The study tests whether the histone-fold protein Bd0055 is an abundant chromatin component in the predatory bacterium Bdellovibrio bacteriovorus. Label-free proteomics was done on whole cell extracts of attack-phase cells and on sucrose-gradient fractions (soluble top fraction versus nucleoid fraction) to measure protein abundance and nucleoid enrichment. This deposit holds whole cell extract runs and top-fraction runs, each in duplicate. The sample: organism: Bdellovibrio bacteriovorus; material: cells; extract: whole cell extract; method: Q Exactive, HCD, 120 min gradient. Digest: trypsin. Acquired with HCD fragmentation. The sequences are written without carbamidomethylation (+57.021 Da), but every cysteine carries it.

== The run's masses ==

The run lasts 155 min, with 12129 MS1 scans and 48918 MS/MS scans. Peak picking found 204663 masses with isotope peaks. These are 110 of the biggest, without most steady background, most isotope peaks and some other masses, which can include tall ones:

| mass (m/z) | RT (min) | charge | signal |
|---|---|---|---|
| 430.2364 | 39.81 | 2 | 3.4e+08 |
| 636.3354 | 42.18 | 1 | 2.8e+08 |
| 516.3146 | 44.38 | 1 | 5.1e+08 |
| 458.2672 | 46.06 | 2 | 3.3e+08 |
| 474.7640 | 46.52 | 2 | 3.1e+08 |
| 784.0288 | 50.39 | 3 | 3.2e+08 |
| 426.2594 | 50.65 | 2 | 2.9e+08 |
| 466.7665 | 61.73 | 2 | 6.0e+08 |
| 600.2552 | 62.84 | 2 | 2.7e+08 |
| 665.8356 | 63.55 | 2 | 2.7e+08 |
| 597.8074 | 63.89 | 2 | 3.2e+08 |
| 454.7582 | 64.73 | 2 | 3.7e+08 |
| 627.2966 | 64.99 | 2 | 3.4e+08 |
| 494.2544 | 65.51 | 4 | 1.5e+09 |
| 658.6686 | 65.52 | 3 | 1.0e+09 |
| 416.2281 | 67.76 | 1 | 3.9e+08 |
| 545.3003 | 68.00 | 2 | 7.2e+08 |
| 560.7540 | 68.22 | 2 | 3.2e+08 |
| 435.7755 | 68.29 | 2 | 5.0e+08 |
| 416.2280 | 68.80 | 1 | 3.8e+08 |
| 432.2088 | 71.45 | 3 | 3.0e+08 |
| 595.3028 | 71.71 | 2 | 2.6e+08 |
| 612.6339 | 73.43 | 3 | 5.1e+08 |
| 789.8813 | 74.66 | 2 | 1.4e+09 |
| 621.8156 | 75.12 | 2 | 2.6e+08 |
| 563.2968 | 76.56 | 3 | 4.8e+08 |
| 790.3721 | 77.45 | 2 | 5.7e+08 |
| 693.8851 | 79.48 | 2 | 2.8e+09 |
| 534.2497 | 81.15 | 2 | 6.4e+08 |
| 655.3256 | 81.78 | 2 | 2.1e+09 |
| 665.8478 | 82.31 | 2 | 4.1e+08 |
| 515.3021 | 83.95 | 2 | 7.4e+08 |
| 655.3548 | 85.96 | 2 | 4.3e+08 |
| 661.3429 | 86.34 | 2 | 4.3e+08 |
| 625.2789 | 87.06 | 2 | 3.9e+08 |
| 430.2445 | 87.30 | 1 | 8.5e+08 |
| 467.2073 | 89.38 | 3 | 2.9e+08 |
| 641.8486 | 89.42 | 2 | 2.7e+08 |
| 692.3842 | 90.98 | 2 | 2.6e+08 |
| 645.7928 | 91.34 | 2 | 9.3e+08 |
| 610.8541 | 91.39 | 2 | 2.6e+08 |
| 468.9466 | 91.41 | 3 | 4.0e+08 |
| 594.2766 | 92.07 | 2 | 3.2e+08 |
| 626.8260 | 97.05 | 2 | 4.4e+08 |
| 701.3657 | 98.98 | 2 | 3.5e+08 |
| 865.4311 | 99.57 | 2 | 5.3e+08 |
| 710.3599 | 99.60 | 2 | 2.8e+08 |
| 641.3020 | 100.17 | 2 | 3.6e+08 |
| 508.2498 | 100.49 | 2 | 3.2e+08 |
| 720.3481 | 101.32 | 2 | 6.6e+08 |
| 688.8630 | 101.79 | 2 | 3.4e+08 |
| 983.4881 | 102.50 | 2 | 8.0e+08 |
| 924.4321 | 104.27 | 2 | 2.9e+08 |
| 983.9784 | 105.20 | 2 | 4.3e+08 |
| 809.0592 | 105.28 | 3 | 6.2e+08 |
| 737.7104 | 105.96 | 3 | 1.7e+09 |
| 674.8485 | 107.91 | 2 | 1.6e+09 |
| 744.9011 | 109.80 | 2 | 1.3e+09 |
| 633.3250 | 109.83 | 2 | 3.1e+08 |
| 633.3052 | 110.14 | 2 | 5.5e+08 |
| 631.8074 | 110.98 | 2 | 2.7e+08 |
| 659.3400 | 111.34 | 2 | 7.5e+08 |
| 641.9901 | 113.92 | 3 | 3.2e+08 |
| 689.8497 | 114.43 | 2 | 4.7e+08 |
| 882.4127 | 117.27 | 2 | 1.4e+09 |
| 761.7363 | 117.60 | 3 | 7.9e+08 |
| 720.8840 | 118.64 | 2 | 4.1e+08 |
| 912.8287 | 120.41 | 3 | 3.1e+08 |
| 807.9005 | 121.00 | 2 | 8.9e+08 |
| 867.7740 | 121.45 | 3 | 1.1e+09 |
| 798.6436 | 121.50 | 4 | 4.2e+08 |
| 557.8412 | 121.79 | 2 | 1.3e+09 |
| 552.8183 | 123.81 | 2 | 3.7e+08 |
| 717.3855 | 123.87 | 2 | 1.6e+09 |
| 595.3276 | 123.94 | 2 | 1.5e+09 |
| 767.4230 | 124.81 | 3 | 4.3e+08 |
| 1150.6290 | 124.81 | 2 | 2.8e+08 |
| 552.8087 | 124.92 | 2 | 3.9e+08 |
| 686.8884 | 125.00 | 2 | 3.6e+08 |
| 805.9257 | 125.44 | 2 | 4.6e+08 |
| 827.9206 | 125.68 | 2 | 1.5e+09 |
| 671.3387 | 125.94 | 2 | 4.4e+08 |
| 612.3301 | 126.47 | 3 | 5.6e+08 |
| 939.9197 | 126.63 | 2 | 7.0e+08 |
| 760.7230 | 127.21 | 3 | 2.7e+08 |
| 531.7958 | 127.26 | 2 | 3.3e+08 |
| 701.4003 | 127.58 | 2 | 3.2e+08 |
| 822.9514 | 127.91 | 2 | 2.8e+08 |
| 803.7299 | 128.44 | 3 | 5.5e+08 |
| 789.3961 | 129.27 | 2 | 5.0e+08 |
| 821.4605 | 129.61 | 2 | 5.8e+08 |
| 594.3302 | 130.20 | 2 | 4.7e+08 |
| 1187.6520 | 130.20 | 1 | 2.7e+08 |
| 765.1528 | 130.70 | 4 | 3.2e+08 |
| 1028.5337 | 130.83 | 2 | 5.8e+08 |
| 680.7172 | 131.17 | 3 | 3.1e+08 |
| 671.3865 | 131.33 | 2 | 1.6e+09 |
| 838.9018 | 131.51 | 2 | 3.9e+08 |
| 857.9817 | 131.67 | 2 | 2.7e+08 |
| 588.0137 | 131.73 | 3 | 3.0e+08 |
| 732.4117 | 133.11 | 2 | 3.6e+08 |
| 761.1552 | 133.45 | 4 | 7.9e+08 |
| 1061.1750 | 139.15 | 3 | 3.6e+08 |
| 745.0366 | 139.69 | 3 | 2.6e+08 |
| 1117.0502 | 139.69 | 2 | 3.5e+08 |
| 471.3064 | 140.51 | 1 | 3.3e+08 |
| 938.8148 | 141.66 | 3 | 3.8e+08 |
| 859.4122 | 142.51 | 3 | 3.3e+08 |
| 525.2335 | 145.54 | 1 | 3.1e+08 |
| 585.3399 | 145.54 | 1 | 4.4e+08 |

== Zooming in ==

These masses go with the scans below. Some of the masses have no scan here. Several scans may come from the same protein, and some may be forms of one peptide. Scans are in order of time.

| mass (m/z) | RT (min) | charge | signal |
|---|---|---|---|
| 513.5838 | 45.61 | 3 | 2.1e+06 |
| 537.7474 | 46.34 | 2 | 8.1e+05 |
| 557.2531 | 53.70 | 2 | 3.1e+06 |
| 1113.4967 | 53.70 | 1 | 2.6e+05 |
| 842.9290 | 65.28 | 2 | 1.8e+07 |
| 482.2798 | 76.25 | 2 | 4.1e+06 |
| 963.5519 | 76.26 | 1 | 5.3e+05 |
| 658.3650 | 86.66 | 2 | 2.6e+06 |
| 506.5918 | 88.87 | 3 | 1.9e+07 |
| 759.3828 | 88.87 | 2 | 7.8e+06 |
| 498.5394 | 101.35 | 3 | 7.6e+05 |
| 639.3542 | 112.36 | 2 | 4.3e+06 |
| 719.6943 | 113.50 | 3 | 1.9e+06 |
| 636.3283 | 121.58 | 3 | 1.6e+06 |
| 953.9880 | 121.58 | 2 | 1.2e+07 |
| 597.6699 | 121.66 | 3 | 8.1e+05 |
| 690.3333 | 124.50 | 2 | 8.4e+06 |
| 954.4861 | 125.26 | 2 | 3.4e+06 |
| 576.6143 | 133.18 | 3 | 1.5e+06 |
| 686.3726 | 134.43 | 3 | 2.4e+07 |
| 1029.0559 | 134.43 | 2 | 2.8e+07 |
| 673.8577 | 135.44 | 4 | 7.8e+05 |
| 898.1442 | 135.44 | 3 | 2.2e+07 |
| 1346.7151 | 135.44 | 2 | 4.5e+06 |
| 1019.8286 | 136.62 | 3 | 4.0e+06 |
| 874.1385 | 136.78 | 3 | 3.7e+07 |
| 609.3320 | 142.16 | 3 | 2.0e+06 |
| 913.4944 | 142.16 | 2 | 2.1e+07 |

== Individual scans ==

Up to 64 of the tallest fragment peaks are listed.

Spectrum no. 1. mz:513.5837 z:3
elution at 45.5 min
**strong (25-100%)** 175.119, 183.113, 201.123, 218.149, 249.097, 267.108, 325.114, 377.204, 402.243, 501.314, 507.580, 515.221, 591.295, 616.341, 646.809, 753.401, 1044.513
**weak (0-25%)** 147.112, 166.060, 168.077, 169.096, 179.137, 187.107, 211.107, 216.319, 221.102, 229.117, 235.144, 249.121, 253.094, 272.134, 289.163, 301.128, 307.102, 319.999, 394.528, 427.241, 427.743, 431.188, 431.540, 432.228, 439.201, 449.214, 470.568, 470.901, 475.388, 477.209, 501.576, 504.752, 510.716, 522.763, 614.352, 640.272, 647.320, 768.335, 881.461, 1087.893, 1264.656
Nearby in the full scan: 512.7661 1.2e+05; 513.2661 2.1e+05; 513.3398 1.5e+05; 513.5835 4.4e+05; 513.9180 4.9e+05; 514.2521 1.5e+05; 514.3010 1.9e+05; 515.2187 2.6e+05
Explained peaks:
175.119,y(1)
201.123,a(2)
211.107,b(2)-H2O
229.117,b(2)
249.097,int EH-H2O
253.094,int HD
267.108,int EH
272.134,y(2)-NH3
289.163,y(2)
301.128,int HY
377.204,y(6) 2+
394.528,y(9) 3+
402.243,y(3)
432.228,y(7)-H2O 2+
470.568,y(11) 3+
470.901,y(11) 3+ isotope
477.209,b(4)-H2O
501.314,y(4)
507.580,p-H2O 3+
510.716,b(8)-H2O 2+
522.763,y(8) 2+
591.295,y(9) 2+
616.341,y(5)
640.272,b(5)-H2O
646.809,y(10)-H2O 2+
753.401,y(6)
768.335,b(6)-H2O
881.461,y(7)
1044.513,y(8)
ID: EVEHYQHDVLNR (confidence 0.99)
From: Uncharacterized protein (Bd0334, Q6MQW8)

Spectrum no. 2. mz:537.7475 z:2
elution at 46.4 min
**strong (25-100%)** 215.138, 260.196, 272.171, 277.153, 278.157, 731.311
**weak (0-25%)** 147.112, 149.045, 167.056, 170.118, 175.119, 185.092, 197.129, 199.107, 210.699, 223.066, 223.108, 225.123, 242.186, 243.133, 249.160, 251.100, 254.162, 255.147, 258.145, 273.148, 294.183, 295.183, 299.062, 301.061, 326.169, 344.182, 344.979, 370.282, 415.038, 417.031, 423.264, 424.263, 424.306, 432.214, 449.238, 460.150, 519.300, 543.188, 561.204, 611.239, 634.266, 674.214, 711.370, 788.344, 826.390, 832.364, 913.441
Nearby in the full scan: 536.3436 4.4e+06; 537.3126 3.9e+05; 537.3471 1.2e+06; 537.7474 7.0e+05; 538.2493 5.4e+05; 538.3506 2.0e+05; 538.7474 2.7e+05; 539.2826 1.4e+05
Explained peaks:
175.119,y(1)
215.138,a(2)
225.123,b(2)-H2O
243.133,b(2)
254.162,y(2)-H2O
255.147,y(2)-NH3
272.171,y(2)
326.169,b(3)-H2O
344.182,b(3)
460.150,int PSCD
634.266,y(5)
731.311,y(6)
832.364,y(7)
ID: EITPSCDPR (confidence 0.99)
From: Serine aminopeptidase S33 domain-containing protein (Bd0878, Q6MPH6)

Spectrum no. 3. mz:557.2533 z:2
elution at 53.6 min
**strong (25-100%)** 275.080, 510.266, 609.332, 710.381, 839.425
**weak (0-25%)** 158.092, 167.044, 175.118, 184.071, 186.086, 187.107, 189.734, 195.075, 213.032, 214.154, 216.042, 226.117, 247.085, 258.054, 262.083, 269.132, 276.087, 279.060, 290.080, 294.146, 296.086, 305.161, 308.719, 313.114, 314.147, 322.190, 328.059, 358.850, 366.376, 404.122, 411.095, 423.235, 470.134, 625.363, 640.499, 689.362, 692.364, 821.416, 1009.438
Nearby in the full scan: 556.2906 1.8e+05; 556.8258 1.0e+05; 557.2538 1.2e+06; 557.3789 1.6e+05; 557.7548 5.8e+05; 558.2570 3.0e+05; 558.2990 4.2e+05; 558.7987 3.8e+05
Explained peaks:
158.092,y(1)-NH3
175.118,y(1)
187.107,int VS
247.085,a(2)
258.054,b(2)-NH3
262.083,int CE-CO
275.080,b(2)
290.080,int CE
305.161,y(2)-NH3
322.190,y(2)
404.122,b(3)
423.235,y(3)
510.266,y(4)
609.332,y(5)
692.364,y(6)-H2O
710.381,y(6)
821.416,y(7)-H2O
839.425,y(7)
ID: NCETVSTFR (confidence 0.99)
From: Thiol peroxidase (tpx, Q6MQY7)

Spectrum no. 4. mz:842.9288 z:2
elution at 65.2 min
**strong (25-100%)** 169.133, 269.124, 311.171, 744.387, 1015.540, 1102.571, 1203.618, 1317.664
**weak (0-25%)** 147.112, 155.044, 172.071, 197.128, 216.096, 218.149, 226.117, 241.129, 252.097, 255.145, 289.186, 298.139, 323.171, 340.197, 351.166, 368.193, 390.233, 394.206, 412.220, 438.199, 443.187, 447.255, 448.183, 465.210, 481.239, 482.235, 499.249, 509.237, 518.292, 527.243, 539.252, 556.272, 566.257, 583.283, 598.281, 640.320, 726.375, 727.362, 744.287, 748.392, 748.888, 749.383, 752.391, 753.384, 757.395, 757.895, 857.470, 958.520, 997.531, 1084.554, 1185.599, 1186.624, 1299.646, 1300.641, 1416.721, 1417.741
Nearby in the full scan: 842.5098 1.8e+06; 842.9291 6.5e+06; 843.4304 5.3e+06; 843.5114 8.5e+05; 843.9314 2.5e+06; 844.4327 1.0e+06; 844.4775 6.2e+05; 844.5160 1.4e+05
Explained peaks:
147.112,y(1)
155.044,b(2)-NH3
169.133,int PV-CO
172.071,b(2)
197.128,int PV
216.096,int NT
218.149,y(2)
241.129,a(3)
252.097,b(3)-NH3
269.124,b(3)
289.186,y(3)
298.139,int PEA
311.171,int NPV
340.197,a(4)
351.166,b(4)-NH3
368.193,b(4)
390.233,y(4)
412.220,int PVNT
447.255,y(5)
465.210,b(5)-NH3
482.235,b(5)
499.249,int PVNTS
518.292,y(6)
527.243,int PEAGTA
556.272,int PVNTSG
566.257,b(6)-NH3
583.283,b(6)
726.375,y(8)-H2O
727.362,y(8)-NH3
744.387,y(8)
748.392,y(16)-H2O 2+
748.888,y(16)-NH3 2+
749.383,y(16)-NH3 2+ isotope
757.395,y(16) 2+
757.895,y(16) 2+ isotope
857.470,y(9)
958.520,y(10)
997.531,y(11)-H2O
1015.540,y(11)
1084.554,y(12)-H2O
1102.571,y(12)
1185.599,y(13)-H2O
1203.618,y(13)
1299.646,y(14)-H2O
1300.641,y(14)-NH3
1317.664,y(14)
1416.721,y(15)
ID: GNPVNTSGTLPEAGTAAK (confidence 0.99)
From: Thiol peroxidase (tpx, Q6MQY7)

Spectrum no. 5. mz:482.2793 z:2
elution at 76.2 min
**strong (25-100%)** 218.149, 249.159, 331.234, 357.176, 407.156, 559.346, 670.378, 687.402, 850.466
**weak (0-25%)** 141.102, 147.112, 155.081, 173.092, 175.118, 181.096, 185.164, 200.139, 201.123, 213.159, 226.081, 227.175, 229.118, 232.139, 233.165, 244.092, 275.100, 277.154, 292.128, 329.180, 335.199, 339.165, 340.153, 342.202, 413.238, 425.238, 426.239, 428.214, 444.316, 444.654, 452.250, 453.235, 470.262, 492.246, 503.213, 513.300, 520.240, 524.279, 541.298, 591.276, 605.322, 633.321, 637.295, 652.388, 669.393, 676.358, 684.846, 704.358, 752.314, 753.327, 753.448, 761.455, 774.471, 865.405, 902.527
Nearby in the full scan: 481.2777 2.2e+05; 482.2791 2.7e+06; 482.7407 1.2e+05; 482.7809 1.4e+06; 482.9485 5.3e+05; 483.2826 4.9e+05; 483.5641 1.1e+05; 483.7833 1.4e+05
Explained peaks:
147.112,y(1)
200.139,y(2)-H2O
201.123,y(2)-NH3
218.149,y(2)
227.175,int IL
229.118,int DI
244.092,int QD
249.159,a(2)
277.154,b(2)
292.128,int YQ
331.234,y(3)
335.199,y(6)-H2O 2+
342.202,int DIL
357.176,int QDI
407.156,int YQD
413.238,int DILA
444.316,y(4)
470.262,int QDIL
492.246,a(4)
503.213,b(4)-NH3
520.240,b(4)
559.346,y(5)
633.321,b(5)
669.393,y(6)-H2O
670.378,y(6)-NH3
687.402,y(6)
850.466,y(7)
ID: IYQDILAK (confidence 0.99)
From: Uncharacterized protein (Bd0334, Q6MQW8)

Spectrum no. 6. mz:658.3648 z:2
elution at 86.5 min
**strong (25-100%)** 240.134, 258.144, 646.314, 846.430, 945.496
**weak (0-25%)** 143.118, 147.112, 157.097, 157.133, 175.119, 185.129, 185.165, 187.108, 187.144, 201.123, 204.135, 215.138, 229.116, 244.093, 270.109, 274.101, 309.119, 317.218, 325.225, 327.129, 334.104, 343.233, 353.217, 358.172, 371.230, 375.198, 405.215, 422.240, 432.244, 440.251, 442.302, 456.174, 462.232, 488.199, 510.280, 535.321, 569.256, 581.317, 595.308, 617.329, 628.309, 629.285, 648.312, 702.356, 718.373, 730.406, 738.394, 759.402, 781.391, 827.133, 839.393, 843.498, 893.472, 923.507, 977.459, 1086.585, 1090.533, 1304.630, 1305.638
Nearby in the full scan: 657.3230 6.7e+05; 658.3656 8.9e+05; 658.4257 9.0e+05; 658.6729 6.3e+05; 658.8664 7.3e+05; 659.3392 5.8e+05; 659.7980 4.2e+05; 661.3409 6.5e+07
Explained peaks:
147.112,y(1)
157.097,b(2)
187.108,int VS
187.144,int TL-CO
201.123,int VT
215.138,int TL
240.134,b(3)-H2O
258.144,b(3)
343.233,a(4)
353.217,b(4)-H2O
358.172,y(3)-NH3
371.230,b(4)
375.198,y(3)
462.232,y(4)
628.309,y(6)-H2O
629.285,y(6)-NH3
646.314,y(6)
759.402,y(7)
846.430,y(8)
923.507,b(10)-H2O
945.496,y(9)
ID: GVTLVSLPSSNNK (confidence 0.99)
From: Uncharacterized protein (Bd0334, Q6MQW8)

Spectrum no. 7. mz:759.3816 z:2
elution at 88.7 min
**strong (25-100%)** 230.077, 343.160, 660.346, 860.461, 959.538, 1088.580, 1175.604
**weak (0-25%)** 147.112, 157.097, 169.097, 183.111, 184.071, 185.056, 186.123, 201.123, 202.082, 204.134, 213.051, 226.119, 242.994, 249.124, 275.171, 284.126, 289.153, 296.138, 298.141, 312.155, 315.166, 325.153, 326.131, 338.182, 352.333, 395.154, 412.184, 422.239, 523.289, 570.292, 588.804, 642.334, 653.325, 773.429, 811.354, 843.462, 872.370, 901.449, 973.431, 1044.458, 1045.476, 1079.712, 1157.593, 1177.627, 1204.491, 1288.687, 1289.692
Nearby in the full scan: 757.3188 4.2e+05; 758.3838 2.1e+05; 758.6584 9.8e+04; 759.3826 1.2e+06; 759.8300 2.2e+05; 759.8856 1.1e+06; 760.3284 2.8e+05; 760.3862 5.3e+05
Explained peaks:
147.112,y(1)
183.111,int LS-H2O
186.123,y(2)-H2O
201.123,int LS
202.082,a(2)
204.134,y(2)
213.051,b(2)-NH3
230.077,b(2)
249.124,int TF
275.171,y(3)
315.166,a(3)
325.153,b(3)-H2O
326.131,b(3)-NH3
338.182,int SLH
343.160,b(3)
412.184,b(4)-H2O
422.239,y(4)
523.289,y(5)
642.334,y(6)-H2O
660.346,y(6)
773.429,y(7)
860.461,y(8)
959.538,y(9)
1088.580,y(10)
1157.593,y(11)-H2O
1175.604,y(11)
1288.687,y(12)
ID: NDLSEVSLHTFAGK (confidence 0.99)
From: Thiol peroxidase (tpx, Q6MQY7)

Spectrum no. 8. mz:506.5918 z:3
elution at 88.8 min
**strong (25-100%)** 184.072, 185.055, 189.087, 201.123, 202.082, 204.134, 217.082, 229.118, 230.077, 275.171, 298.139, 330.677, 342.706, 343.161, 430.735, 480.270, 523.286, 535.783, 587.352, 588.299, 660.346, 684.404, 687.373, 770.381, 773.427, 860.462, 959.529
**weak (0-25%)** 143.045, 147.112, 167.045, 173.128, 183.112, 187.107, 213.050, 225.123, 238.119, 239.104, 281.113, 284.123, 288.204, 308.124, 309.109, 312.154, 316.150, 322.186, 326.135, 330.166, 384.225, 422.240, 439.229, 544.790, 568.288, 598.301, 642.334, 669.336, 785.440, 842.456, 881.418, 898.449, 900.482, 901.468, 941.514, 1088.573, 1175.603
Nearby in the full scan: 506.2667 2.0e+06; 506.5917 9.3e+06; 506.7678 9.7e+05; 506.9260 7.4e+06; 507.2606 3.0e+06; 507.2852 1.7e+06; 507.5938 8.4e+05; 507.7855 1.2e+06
The same neutral mass as scan 7, at another charge and at about the same time. The peaks in common include that scan's y(4), y(5), y(6), y(7), y(8), y(9), y(10) and y(11).
Explained peaks:
147.112,y(1)
173.128,int LS-CO
183.112,int LS-H2O
187.107,y(2)-NH3
189.087,int SE-CO
201.123,int LS
202.082,a(2)
204.134,y(2)
213.050,b(2)-NH3
217.082,int SE
230.077,b(2)
275.171,y(3)
298.139,int DLS-H2O
316.150,int DLS
326.135,b(3)-NH3
330.677,y(6) 2+
343.161,b(3)
422.240,y(4)
430.735,y(8) 2+
439.229,int SLHT
480.270,y(9) 2+
523.286,y(5)
535.783,y(10)-H2O 2+
544.790,y(10) 2+
642.334,y(6)-H2O
660.346,y(6)
773.427,y(7)
842.456,y(8)-H2O
860.462,y(8)
941.514,y(9)-H2O
959.529,y(9)
1088.573,y(10)
1175.603,y(11)
ID: NDLSEVSLHTFAGK (confidence 0.99)
From: Thiol peroxidase (tpx, Q6MQY7)
Probable co-eluting peptide: LDTPGLEIR [z=2] - b(2) 229.118, y(2) 288.204, b(3) 330.166, y(5) 587.352, y(6) 684.404, y(8) 900.482

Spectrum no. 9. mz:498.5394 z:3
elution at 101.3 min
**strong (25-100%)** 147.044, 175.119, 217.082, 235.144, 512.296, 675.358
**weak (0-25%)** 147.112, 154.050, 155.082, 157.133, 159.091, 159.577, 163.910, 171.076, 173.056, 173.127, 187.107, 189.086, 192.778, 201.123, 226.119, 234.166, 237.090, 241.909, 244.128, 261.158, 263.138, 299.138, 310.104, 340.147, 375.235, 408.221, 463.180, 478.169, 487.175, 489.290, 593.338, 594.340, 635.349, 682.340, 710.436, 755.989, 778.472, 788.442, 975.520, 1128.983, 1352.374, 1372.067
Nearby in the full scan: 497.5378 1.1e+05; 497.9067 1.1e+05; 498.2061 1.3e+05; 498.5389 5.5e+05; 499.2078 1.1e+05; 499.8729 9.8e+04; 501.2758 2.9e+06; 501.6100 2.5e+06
Explained peaks: nothing assigned
ID: unidentified

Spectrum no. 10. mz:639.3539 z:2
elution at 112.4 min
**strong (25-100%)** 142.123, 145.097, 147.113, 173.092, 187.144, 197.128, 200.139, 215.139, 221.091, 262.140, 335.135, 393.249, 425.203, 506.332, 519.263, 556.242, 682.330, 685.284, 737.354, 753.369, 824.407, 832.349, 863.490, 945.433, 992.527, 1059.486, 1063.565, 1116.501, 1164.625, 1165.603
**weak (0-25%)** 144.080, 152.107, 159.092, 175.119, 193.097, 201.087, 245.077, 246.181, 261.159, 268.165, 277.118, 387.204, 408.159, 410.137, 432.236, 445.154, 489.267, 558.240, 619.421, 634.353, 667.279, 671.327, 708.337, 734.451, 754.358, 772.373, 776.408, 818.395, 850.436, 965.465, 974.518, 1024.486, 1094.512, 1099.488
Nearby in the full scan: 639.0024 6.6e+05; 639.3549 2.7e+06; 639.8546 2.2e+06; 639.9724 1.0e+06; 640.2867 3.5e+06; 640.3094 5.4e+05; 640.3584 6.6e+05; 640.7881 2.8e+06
Explained peaks:
147.113,y(1)
187.144,a(2)
197.128,b(2)-H2O
215.139,b(2)
246.181,y(2)
268.165,b(3)-H2O
393.249,y(3)
445.154,int AEED
489.267,int DILF
506.332,y(4)
619.421,y(5)
734.451,y(6)
754.358,b(7)-H2O
772.373,b(7)
863.490,y(7)
974.518,y(8)-H2O
992.527,y(8)
1063.565,y(9)
1164.625,y(10)
ID: ITAEEDILFVK (confidence 0.70) or LTAEEDILFVK (confidence 0.25)
The sequence fits with Ile and with Leu.
From: Uncharacterized protein (Bd0334, Q6MQW8)
Probable co-eluting peptide: YGNLFEMYDK [z=2] - b(2) 221.091, y(2) 262.140, b(3) 335.135, y(3) 425.203, y(4) 556.242, y(5) 685.284, y(6) 832.349, y(7) 945.433, y(8) 1059.486, y(9) 1116.501

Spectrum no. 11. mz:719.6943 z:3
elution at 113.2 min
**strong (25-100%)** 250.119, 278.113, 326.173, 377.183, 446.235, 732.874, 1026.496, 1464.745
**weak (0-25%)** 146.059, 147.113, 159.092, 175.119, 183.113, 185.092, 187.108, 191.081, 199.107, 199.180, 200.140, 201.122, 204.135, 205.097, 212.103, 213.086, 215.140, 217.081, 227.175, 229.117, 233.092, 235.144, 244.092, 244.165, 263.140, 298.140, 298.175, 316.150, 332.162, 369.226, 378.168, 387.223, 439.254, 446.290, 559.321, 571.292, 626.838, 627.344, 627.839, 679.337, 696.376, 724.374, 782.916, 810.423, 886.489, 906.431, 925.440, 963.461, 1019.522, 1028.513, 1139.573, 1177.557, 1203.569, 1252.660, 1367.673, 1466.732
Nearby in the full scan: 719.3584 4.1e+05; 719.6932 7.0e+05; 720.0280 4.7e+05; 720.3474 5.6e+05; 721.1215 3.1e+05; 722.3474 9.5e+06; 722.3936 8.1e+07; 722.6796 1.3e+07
Explained peaks:
175.119,y(1)
183.113,int VT-H2O
185.092,int PS
199.180,int LI-CO
201.122,int VT
213.086,int PD
215.140,int IT
217.081,int TD
227.175,int LI
229.117,int DL
235.144,int YV-CO
250.119,a(2)
263.140,int YV
278.113,b(2)
298.140,int VTD-H2O
298.175,int IPS
316.150,int VTD
326.173,int PDL
332.162,y(3)-NH3
377.183,b(3)
439.254,int PDLI
446.235,y(4)
559.321,y(5)
626.838,y(11) 2+
627.344,y(11) 2+ isotope
696.376,y(6)
732.874,y(13) 2+
810.423,y(7)
925.440,y(8)
1026.496,y(9)
1139.573,y(10)
1252.660,y(11)
1367.673,y(12)
1464.745,y(13)
ID: NYVTDVPDLITDNHIPSSR with an M+1 precursor (confidence 0.99)
From: Serine aminopeptidase S33 domain-containing protein (Bd0878, Q6MPH6)

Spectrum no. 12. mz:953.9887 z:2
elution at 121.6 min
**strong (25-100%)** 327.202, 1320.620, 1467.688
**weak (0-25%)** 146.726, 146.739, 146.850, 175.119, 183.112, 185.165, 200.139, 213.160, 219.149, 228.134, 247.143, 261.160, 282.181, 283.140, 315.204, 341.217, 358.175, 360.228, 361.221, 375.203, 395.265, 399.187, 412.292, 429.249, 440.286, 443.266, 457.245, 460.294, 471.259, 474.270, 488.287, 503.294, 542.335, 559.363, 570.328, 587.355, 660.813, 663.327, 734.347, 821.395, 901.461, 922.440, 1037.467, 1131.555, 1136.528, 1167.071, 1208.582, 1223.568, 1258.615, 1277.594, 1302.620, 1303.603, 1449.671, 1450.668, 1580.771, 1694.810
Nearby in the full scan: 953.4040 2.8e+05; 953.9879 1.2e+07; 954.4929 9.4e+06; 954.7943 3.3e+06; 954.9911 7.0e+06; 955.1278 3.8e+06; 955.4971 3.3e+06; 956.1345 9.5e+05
Explained peaks:
175.119,y(1)
185.165,a(2)
200.139,int LN-CO
213.160,b(2)
228.134,int LN
261.160,int IF
327.202,b(3)
341.217,int LNI
361.221,y(3)
375.203,int NIF
399.187,int PSVD
412.292,a(4)
440.286,b(4)
488.287,int LNIF
503.294,y(5)
559.363,a(5)
570.328,b(5)-NH3
587.355,b(5)
660.813,y(13) 2+
663.327,y(6)
734.347,y(14) 2+
821.395,y(8)
922.440,y(9)
1037.467,y(10)
1136.528,y(11)
1223.568,y(12)
1302.620,y(13)-H2O
1303.603,y(13)-NH3
1320.620,y(13)
1449.671,y(14)-H2O
1450.668,y(14)-NH3
1467.688,y(14)
1580.771,y(15)
1694.810,y(16)
ID: VLNIFPSVDTGTCAASVR (confidence 0.99)
From: Thiol peroxidase (tpx, Q6MQY7)

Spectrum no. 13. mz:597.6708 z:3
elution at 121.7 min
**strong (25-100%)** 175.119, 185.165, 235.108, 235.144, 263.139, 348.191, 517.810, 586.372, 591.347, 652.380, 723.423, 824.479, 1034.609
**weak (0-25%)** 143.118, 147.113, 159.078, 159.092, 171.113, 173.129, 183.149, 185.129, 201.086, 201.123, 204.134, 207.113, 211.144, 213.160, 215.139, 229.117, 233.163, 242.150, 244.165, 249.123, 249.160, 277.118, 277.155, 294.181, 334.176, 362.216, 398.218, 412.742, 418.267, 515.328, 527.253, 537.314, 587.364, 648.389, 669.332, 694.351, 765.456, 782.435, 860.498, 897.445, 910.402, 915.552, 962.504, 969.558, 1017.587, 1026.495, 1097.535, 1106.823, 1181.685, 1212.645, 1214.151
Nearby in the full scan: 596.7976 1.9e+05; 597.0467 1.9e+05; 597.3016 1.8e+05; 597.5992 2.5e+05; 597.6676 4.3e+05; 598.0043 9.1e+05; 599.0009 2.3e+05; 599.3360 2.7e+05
Explained peaks:
143.118,int VA-CO
171.113,int VA
175.119,y(1)
183.149,int PL-CO
207.113,int AY-CO
211.144,int PL
215.139,int LT
235.108,int AY
235.144,a(2)
242.150,int AVA
249.160,int YL-CO
263.139,b(2)
277.155,int YL
334.176,b(3)
348.191,int AYL
362.216,y(7) 2+
412.742,y(8) 2+
515.328,y(5)
517.810,y(10) 2+
586.372,y(6)
591.347,y(11) 2+
723.423,y(7)
824.479,y(8)
1017.587,y(10)-NH3
1034.609,y(10)
1181.685,y(11)
ID: YVAYLFPLTHAVAAVR (confidence 0.99)
From: Transport permease protein (nodJ, Q6MRE8)

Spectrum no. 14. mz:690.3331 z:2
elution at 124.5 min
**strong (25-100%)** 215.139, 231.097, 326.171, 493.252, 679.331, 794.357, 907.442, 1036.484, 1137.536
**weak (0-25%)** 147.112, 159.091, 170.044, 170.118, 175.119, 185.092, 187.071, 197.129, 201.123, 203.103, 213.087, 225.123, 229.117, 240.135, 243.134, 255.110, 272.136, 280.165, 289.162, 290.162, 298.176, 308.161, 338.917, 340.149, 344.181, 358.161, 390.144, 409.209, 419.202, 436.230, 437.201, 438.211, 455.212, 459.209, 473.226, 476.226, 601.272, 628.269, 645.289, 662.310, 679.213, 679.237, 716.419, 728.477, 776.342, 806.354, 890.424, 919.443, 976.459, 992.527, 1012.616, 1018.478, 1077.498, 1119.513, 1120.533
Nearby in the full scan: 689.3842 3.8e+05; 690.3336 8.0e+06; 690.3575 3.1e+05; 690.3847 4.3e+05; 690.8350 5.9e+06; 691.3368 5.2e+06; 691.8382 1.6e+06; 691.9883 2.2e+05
Explained peaks:
159.091,imm. W
175.119,y(1)
201.123,int LD-CO
203.103,int TE-CO
213.087,int TE-H2O
215.139,a(2)
225.123,b(2)-H2O
229.117,int LD
231.097,int TE
243.134,b(2)
272.136,y(2)-NH3
289.162,y(2)
326.171,b(3)-H2O
340.149,int ELD-H2O
344.181,b(3)
358.161,int ELD
419.202,y(3)-NH3
436.230,y(3)
455.212,b(4)-H2O
459.209,int TELD
473.226,b(4)
476.226,y(4)-NH3
493.252,y(4)
662.310,y(5)-NH3
679.331,y(5)
776.342,y(6)-H2O
794.357,y(6)
890.424,y(7)-NH3
907.442,y(7)
1018.478,y(8)-H2O
1036.484,y(8)
1119.513,y(9)-H2O
1137.536,y(9)
ID: ELTELDWGFNR (confidence 0.99)
From: Uncharacterized protein (Bd0334, Q6MQW8)

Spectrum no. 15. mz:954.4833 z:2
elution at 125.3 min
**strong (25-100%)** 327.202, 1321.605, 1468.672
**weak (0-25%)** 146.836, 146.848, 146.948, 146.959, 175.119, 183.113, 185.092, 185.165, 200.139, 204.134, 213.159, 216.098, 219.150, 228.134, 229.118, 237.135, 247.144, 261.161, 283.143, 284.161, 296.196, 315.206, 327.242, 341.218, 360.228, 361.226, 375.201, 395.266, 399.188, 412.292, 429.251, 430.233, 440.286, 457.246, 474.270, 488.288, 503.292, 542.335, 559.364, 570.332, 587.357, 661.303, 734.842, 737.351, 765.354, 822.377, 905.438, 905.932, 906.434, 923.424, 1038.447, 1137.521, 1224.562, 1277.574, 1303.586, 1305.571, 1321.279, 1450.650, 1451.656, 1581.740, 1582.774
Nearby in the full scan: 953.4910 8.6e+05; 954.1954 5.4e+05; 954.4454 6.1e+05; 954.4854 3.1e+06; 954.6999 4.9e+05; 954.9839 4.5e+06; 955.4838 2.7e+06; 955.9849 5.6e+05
Explained peaks: nothing assigned
ID: unassigned

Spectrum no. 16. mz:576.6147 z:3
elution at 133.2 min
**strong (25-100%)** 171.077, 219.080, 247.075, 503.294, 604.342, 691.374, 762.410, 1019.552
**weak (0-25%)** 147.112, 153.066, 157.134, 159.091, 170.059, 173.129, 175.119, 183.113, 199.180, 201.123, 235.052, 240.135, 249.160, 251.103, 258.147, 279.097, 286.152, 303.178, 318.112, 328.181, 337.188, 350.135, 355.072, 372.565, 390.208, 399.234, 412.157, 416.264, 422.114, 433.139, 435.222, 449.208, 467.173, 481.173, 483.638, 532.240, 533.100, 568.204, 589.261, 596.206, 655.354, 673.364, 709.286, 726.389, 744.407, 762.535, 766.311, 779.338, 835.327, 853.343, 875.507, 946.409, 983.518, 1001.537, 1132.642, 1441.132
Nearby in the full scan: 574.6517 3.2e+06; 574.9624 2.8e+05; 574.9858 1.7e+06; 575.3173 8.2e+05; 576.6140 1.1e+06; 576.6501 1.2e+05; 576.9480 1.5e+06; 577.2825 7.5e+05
Explained peaks:
173.129,int SL-CO
175.119,y(1)
183.113,int SL-H2O
201.123,int SL
219.080,a(2)
240.135,int IGS-H2O
247.075,b(2)
251.103,int DY-CO
258.147,int IGS
279.097,int DY
286.152,y(2)-NH3
303.178,y(2)
318.112,b(3)
337.188,y(6)-H2O 2+
350.135,int ADY
399.234,y(3)-NH3
416.264,y(3)
433.139,b(4)
481.173,int MADY
503.294,y(4)
568.204,a(5)
596.206,b(5)
604.342,y(5)
673.364,y(6)-H2O
691.374,y(6)
709.286,b(6)
744.407,y(7)-H2O
762.410,y(7)
766.311,b(7)
835.327,b(8)-H2O
853.343,b(8)
875.507,y(8)
1001.537,y(10)-H2O
1019.552,y(10)
1132.642,y(11)
ID: DMADYIGSLASTSLQR (confidence 0.99)
From: Serine aminopeptidase S33 domain-containing protein (Bd0878, Q6MPH6)

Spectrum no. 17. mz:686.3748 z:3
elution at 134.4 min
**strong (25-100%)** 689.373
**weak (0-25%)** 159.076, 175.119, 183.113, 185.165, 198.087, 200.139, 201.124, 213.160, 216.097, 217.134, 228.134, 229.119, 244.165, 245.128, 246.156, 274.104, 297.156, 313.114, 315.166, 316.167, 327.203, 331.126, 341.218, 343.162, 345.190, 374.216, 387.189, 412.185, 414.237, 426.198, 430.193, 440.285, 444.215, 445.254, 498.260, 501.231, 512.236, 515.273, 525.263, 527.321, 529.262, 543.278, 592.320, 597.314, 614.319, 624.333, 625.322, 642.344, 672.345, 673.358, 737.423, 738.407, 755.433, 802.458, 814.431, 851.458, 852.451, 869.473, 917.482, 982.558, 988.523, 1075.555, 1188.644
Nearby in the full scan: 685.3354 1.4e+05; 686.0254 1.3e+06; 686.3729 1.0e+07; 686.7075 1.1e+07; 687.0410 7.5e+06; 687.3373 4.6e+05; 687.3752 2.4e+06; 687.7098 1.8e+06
Explained peaks:
159.076,int SA
175.119,y(1)
185.165,int VL-CO
198.087,int NT-H2O
200.139,int LN-CO
201.124,a(2)
213.160,int VL
216.097,int NT
217.134,int PF-CO
228.134,int LN
229.119,b(2)
245.128,int PF
246.156,y(2)
274.104,int SAD
313.114,int DNT-H2O
315.166,a(3)
316.167,int PFA
327.203,int VLN
331.126,int DNT
341.218,int LNI
343.162,b(3)
345.190,y(6) 2+
374.216,y(3)
387.189,int ISAD
414.237,int NTVV
426.198,b(4)-H2O
430.193,int DNTV
440.285,int VLNI
445.254,y(4)
525.263,b(5)-H2O
543.278,b(5)
592.320,y(5)
624.333,b(6)-H2O
625.322,b(6)-NH3
642.344,b(6)
672.345,y(6)-NH3
689.373,y(6)
737.423,b(7)-H2O
738.407,b(7)-NH3
755.433,b(7)
802.458,y(7)
851.458,b(8)-H2O
852.451,b(8)-NH3
869.473,b(8)
917.482,y(8)
982.558,b(9)
988.523,y(9)
1075.555,y(10)
1188.644,y(11)
ID: LDNTVVLNISADLPFAQAR (confidence 0.99)
From: Thiol peroxidase (tpx, Q6MQY7)

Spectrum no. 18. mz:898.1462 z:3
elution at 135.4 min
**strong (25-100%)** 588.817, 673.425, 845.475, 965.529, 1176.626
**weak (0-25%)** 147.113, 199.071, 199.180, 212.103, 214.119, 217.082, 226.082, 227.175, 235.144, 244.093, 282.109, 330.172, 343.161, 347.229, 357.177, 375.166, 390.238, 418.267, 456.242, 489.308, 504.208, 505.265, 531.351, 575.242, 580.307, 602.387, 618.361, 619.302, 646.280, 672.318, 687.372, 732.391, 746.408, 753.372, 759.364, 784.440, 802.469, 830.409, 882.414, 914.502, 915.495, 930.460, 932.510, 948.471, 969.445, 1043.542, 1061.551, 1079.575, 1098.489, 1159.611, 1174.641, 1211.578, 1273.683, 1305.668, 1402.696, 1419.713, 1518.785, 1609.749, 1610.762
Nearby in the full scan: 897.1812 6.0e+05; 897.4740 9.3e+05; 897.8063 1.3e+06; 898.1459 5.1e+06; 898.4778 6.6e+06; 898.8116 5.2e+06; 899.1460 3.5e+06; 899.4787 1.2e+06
Explained peaks:
147.113,y(1)
199.071,int SE-H2O
199.180,a(2)
212.103,int PN
214.119,int VN
217.082,int SE
226.082,int NE-H2O
227.175,b(2)
244.093,int NE
343.161,int VNE
347.229,y(3)
357.177,int VEQ
375.166,int PNY
390.238,b(3)
418.267,y(4)
456.242,int VEQV
489.308,b(4)
504.208,int EPNY
505.265,int LYVE
531.351,y(5)
575.242,int PNYEA
580.307,y(11)-NH3 2+
588.817,y(11) 2+
602.387,y(6)
646.280,int PNYEAA
673.425,y(7)
746.408,b(6)
802.469,y(8)
845.475,b(7)
914.502,b(8)-H2O
932.510,b(8)
965.529,y(9)
1043.542,b(9)-H2O
1061.551,b(9)
1079.575,y(10)
1174.641,b(10)
1176.626,y(11)
1305.668,y(12)
1402.696,y(13)-NH3
1419.713,y(13)
1518.785,y(14)
ID: ILYVEQVSEIVNEPNYEAALASLK (confidence 0.90)
From: Thiol peroxidase (tpx, Q6MQY7)

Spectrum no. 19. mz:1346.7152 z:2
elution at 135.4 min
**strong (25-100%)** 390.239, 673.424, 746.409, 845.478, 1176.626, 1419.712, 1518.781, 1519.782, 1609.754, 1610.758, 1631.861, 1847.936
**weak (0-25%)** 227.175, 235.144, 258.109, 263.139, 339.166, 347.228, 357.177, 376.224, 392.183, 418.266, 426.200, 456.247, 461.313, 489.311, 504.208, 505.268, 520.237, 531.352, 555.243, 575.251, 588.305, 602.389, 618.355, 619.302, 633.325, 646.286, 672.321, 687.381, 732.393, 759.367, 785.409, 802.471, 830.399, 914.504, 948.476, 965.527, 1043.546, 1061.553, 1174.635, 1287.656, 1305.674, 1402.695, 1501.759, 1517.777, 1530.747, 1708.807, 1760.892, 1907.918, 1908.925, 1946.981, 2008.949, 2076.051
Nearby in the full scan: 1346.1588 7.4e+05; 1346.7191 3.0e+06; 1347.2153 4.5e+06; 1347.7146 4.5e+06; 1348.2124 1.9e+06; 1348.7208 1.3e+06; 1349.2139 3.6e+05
The same neutral mass as scan 18, at another charge and at about the same time. The peaks in common include that scan's y(6), y(7), y(8), y(9), y(11), y(12), y(13) and y(14).
Explained peaks:
227.175,b(2)
235.144,int YV-CO
258.109,int EQ
263.139,int YV
339.166,int VEQ-H2O
347.228,y(3)
357.177,int VEQ
376.224,int LYV
390.239,b(3)
392.183,int YVE
418.266,y(4)
456.247,int VEQV
461.313,a(4)
489.311,b(4)
504.208,int EPNY
505.268,int LYVE
520.237,int YVEQ
531.352,y(5)
602.389,y(6)
618.355,b(5)
646.286,int PNYEAA
673.424,y(7)
746.409,b(6)
802.471,y(8)
845.478,b(7)
914.504,b(8)-H2O
965.527,y(9)
1043.546,b(9)-H2O
1061.553,b(9)
1174.635,b(10)
1176.626,y(11)
1287.656,y(12)-H2O
1305.674,y(12)
1402.695,y(13)-NH3
1419.712,y(13)
1501.759,y(14)-NH3
1518.781,y(14)
1519.782,y(14) isotope
1631.861,y(15)
1760.892,y(16)
1847.936,y(17)
ID: ILYVEQVSEIVNEPNYEAALASLK (confidence 0.90)
From: Thiol peroxidase (tpx, Q6MQY7)

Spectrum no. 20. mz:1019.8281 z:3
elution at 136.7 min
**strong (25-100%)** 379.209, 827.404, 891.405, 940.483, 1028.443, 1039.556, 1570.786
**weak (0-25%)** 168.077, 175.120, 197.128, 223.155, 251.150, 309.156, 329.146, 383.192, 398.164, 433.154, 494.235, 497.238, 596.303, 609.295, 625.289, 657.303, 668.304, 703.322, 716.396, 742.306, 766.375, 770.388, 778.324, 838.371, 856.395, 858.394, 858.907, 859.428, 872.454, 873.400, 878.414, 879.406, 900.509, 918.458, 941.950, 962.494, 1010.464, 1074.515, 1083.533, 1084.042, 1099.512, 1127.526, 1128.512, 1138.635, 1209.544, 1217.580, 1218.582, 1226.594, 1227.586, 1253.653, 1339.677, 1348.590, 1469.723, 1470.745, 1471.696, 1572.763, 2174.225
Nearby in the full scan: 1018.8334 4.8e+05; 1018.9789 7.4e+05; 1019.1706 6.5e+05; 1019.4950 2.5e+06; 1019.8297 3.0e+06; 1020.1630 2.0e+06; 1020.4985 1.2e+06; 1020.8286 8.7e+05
Explained peaks:
175.120,y(1)
329.146,b(4)-H2O
379.209,y(3)
383.192,int PGID
433.154,int TSED
494.235,y(4)
497.238,int PGIDN
596.303,int PGIDNV
657.303,y(5)
770.388,y(6)
778.324,b(8)
827.404,y(7)
873.400,b(9)-H2O
891.405,b(9)
940.483,y(8)
1028.443,b(11)-NH3
1039.556,y(9)
1074.515,y(20)-H2O 2+
1083.533,y(20) 2+
1084.042,y(20) 2+ isotope
1138.635,y(10)
1253.653,y(11)
1469.723,y(13)
1570.786,y(14)
ID: STASSSEQIPGIDNVTSEDVVLGLYDGFR with an M+1 precursor (confidence 0.95)
From: Uncharacterized protein (Bd0334, Q6MQW8)

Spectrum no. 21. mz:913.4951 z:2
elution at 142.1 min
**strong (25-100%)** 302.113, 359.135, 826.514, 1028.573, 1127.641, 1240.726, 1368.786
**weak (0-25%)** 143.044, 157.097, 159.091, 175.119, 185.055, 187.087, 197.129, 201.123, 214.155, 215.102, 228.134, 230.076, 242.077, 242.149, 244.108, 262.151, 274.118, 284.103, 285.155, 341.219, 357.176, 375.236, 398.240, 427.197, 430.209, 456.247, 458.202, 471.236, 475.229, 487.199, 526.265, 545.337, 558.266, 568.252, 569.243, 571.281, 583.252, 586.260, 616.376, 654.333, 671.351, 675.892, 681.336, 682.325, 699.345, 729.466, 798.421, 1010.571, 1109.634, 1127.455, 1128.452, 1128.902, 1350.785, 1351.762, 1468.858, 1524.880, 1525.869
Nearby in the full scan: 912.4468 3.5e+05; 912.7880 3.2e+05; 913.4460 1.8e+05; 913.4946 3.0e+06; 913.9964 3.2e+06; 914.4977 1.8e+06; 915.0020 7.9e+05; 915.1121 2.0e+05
Explained peaks:
157.097,int GV
159.091,imm. W
175.119,y(1)
201.123,int LS
214.155,int QI-CO
215.102,int VD
228.134,int VQ
242.149,int QI
244.108,int WG
262.151,y(2)
274.118,a(2)
284.103,b(2)-H2O
285.155,int GVQ
302.113,b(2)
341.219,int VQI
359.135,b(3)
375.236,y(3)
398.240,int GVQI
430.209,a(4)
456.247,int QIVD
458.202,b(4)
471.236,int WGVQ
545.337,y(5)
558.266,a(5)
568.252,b(5)-H2O
586.260,b(5)
616.376,y(6)
671.351,a(6)
675.892,y(13)-H2O 2+
681.336,b(6)-H2O
682.325,b(6)-NH3
699.345,b(6)
729.466,y(7)
798.421,b(7)
826.514,y(8)
1010.571,y(10)-H2O
1028.573,y(10)
1109.634,y(11)-H2O
1127.641,y(11)
1240.726,y(12)
1350.785,y(13)-H2O
1351.762,y(13)-NH3
1368.786,y(13)
1524.880,y(15)
ID: DWGVQIVDSPLAGLLSR (confidence 0.99)
From: Thiol peroxidase (tpx, Q6MQY7)

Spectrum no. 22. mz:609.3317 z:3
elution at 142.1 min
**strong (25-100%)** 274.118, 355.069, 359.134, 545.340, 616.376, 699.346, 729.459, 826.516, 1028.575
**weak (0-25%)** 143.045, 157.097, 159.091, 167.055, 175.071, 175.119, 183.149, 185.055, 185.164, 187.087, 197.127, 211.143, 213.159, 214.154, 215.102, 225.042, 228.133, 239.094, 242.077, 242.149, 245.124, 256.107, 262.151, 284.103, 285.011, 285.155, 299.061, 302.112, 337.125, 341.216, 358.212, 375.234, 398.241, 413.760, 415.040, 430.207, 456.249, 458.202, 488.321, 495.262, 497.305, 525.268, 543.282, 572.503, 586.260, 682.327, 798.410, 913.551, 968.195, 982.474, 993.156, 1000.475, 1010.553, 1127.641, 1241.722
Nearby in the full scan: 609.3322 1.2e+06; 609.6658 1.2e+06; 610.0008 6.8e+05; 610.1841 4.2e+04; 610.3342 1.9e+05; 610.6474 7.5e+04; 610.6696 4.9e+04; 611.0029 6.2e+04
Same neutral mass as scan 21, at another charge and at about the same time. Shared peaks include scan 21's y(2), y(3), y(5), y(6), y(7), y(8), y(10) and y(11).
Explained peaks:
157.097,int GV
159.091,imm. W
175.119,y(1)
183.149,int PL-CO
185.164,int IV-CO
211.143,int PL
213.159,int IV
214.154,int QI-CO
215.102,int VD
228.133,int VQ
242.149,int QI
245.124,y(2)-NH3
262.151,y(2)
274.118,a(2)
284.103,b(2)-H2O
285.155,int GVQ
302.112,b(2)
341.216,int VQI
358.212,y(3)-NH3
359.134,b(3)
375.234,y(3)
398.241,int GVQI
413.760,y(8) 2+
430.207,a(4)
458.202,b(4)
488.321,y(4)
545.340,y(5)
586.260,b(5)
616.376,y(6)
682.327,b(6)-NH3
699.346,b(6)
729.459,y(7)
798.410,b(7)
826.516,y(8)
913.551,y(9)
982.474,b(9)-H2O
1000.475,b(9)
1010.553,y(10)-H2O
1028.575,y(10)
1127.641,y(11)
ID: DWGVQIVDSPLAGLLSR (confidence 0.99)
From: Thiol peroxidase (tpx, Q6MQY7)

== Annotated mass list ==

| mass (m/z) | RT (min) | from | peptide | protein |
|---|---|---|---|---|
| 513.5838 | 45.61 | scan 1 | EVEHYQHDVLNR | Uncharacterized protein (Q6MQW8) |
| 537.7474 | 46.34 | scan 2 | EITPSCDPR | Serine aminopeptidase S33 domain-containing protein (Q6MPH6) |
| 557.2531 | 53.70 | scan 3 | NCETVSTFR | tpx |
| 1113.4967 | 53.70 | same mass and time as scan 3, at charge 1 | NCETVSTFR | tpx |
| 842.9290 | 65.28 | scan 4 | GNPVNTSGTLPEAGTAAK | tpx |
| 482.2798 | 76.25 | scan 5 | IYQDILAK | Uncharacterized protein (Q6MQW8) |
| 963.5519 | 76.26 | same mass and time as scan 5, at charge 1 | IYQDILAK | Uncharacterized protein (Q6MQW8) |
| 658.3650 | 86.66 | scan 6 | GVTLVSLPSSNNK | Uncharacterized protein (Q6MQW8) |
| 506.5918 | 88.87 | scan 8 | NDLSEVSLHTFAGK | tpx |
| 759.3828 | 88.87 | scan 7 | NDLSEVSLHTFAGK | tpx |
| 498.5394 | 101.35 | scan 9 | no label | - |
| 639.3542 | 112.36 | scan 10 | ITAEEDILFVK (I or L uncertain) | Uncharacterized protein (Q6MQW8) |
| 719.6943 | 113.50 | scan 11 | NYVTDVPDLITDNHIPSSR with an M+1 precursor | Serine aminopeptidase S33 domain-containing protein (Q6MPH6) |
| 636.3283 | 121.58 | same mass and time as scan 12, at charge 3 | VLNIFPSVDTGTCAASVR | tpx |
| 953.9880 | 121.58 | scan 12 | VLNIFPSVDTGTCAASVR | tpx |
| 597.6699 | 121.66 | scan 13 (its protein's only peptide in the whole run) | YVAYLFPLTHAVAAVR | nodJ (rests on one peptide) |
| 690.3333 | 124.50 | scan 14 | ELTELDWGFNR | Uncharacterized protein (Q6MQW8) |
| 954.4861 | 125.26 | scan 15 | no label | - |
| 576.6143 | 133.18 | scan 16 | DMADYIGSLASTSLQR | Serine aminopeptidase S33 domain-containing protein (Q6MPH6) |
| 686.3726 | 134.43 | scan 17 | LDNTVVLNISADLPFAQAR | tpx |
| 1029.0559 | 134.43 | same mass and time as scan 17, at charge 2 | LDNTVVLNISADLPFAQAR | tpx |
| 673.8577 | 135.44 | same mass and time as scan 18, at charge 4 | ILYVEQVSEIVNEPNYEAALASLK | tpx |
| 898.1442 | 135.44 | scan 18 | ILYVEQVSEIVNEPNYEAALASLK | tpx |
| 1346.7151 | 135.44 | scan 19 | ILYVEQVSEIVNEPNYEAALASLK | tpx |
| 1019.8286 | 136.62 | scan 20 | STASSSEQIPGIDNVTSEDVVLGLYDGFR with an M+1 precursor | Uncharacterized protein (Q6MQW8) |
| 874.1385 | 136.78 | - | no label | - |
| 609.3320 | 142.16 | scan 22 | DWGVQIVDSPLAGLLSR | tpx |
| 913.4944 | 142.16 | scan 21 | DWGVQIVDSPLAGLLSR | tpx |

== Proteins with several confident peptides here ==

- Scans 1, 5, 6, 10, 14 and 20: 6 peptides of Uncharacterized protein (Bd0334, Q6MQW8). These scans cover residues 202-230, 369-376, 392-402, 414-424, 432-443 and 448-460 of its 547 residues.
- Scans 2, 11 and 16: 3 peptides of Serine aminopeptidase S33 domain-containing protein (Bd0878, Q6MPH6). These scans cover residues 69-77, 317-335 and 337-352 of its 578 residues.
- Scans 3, 4, 7, 8, 12, 17, 18, 19, 21 and 22: 7 peptides of Thiol peroxidase (tpx, Q6MQY7). These scans cover residues 8-25, 32-45, 48-65, 74-92, 101-109, 115-131 and 142-165 of its 165 residues.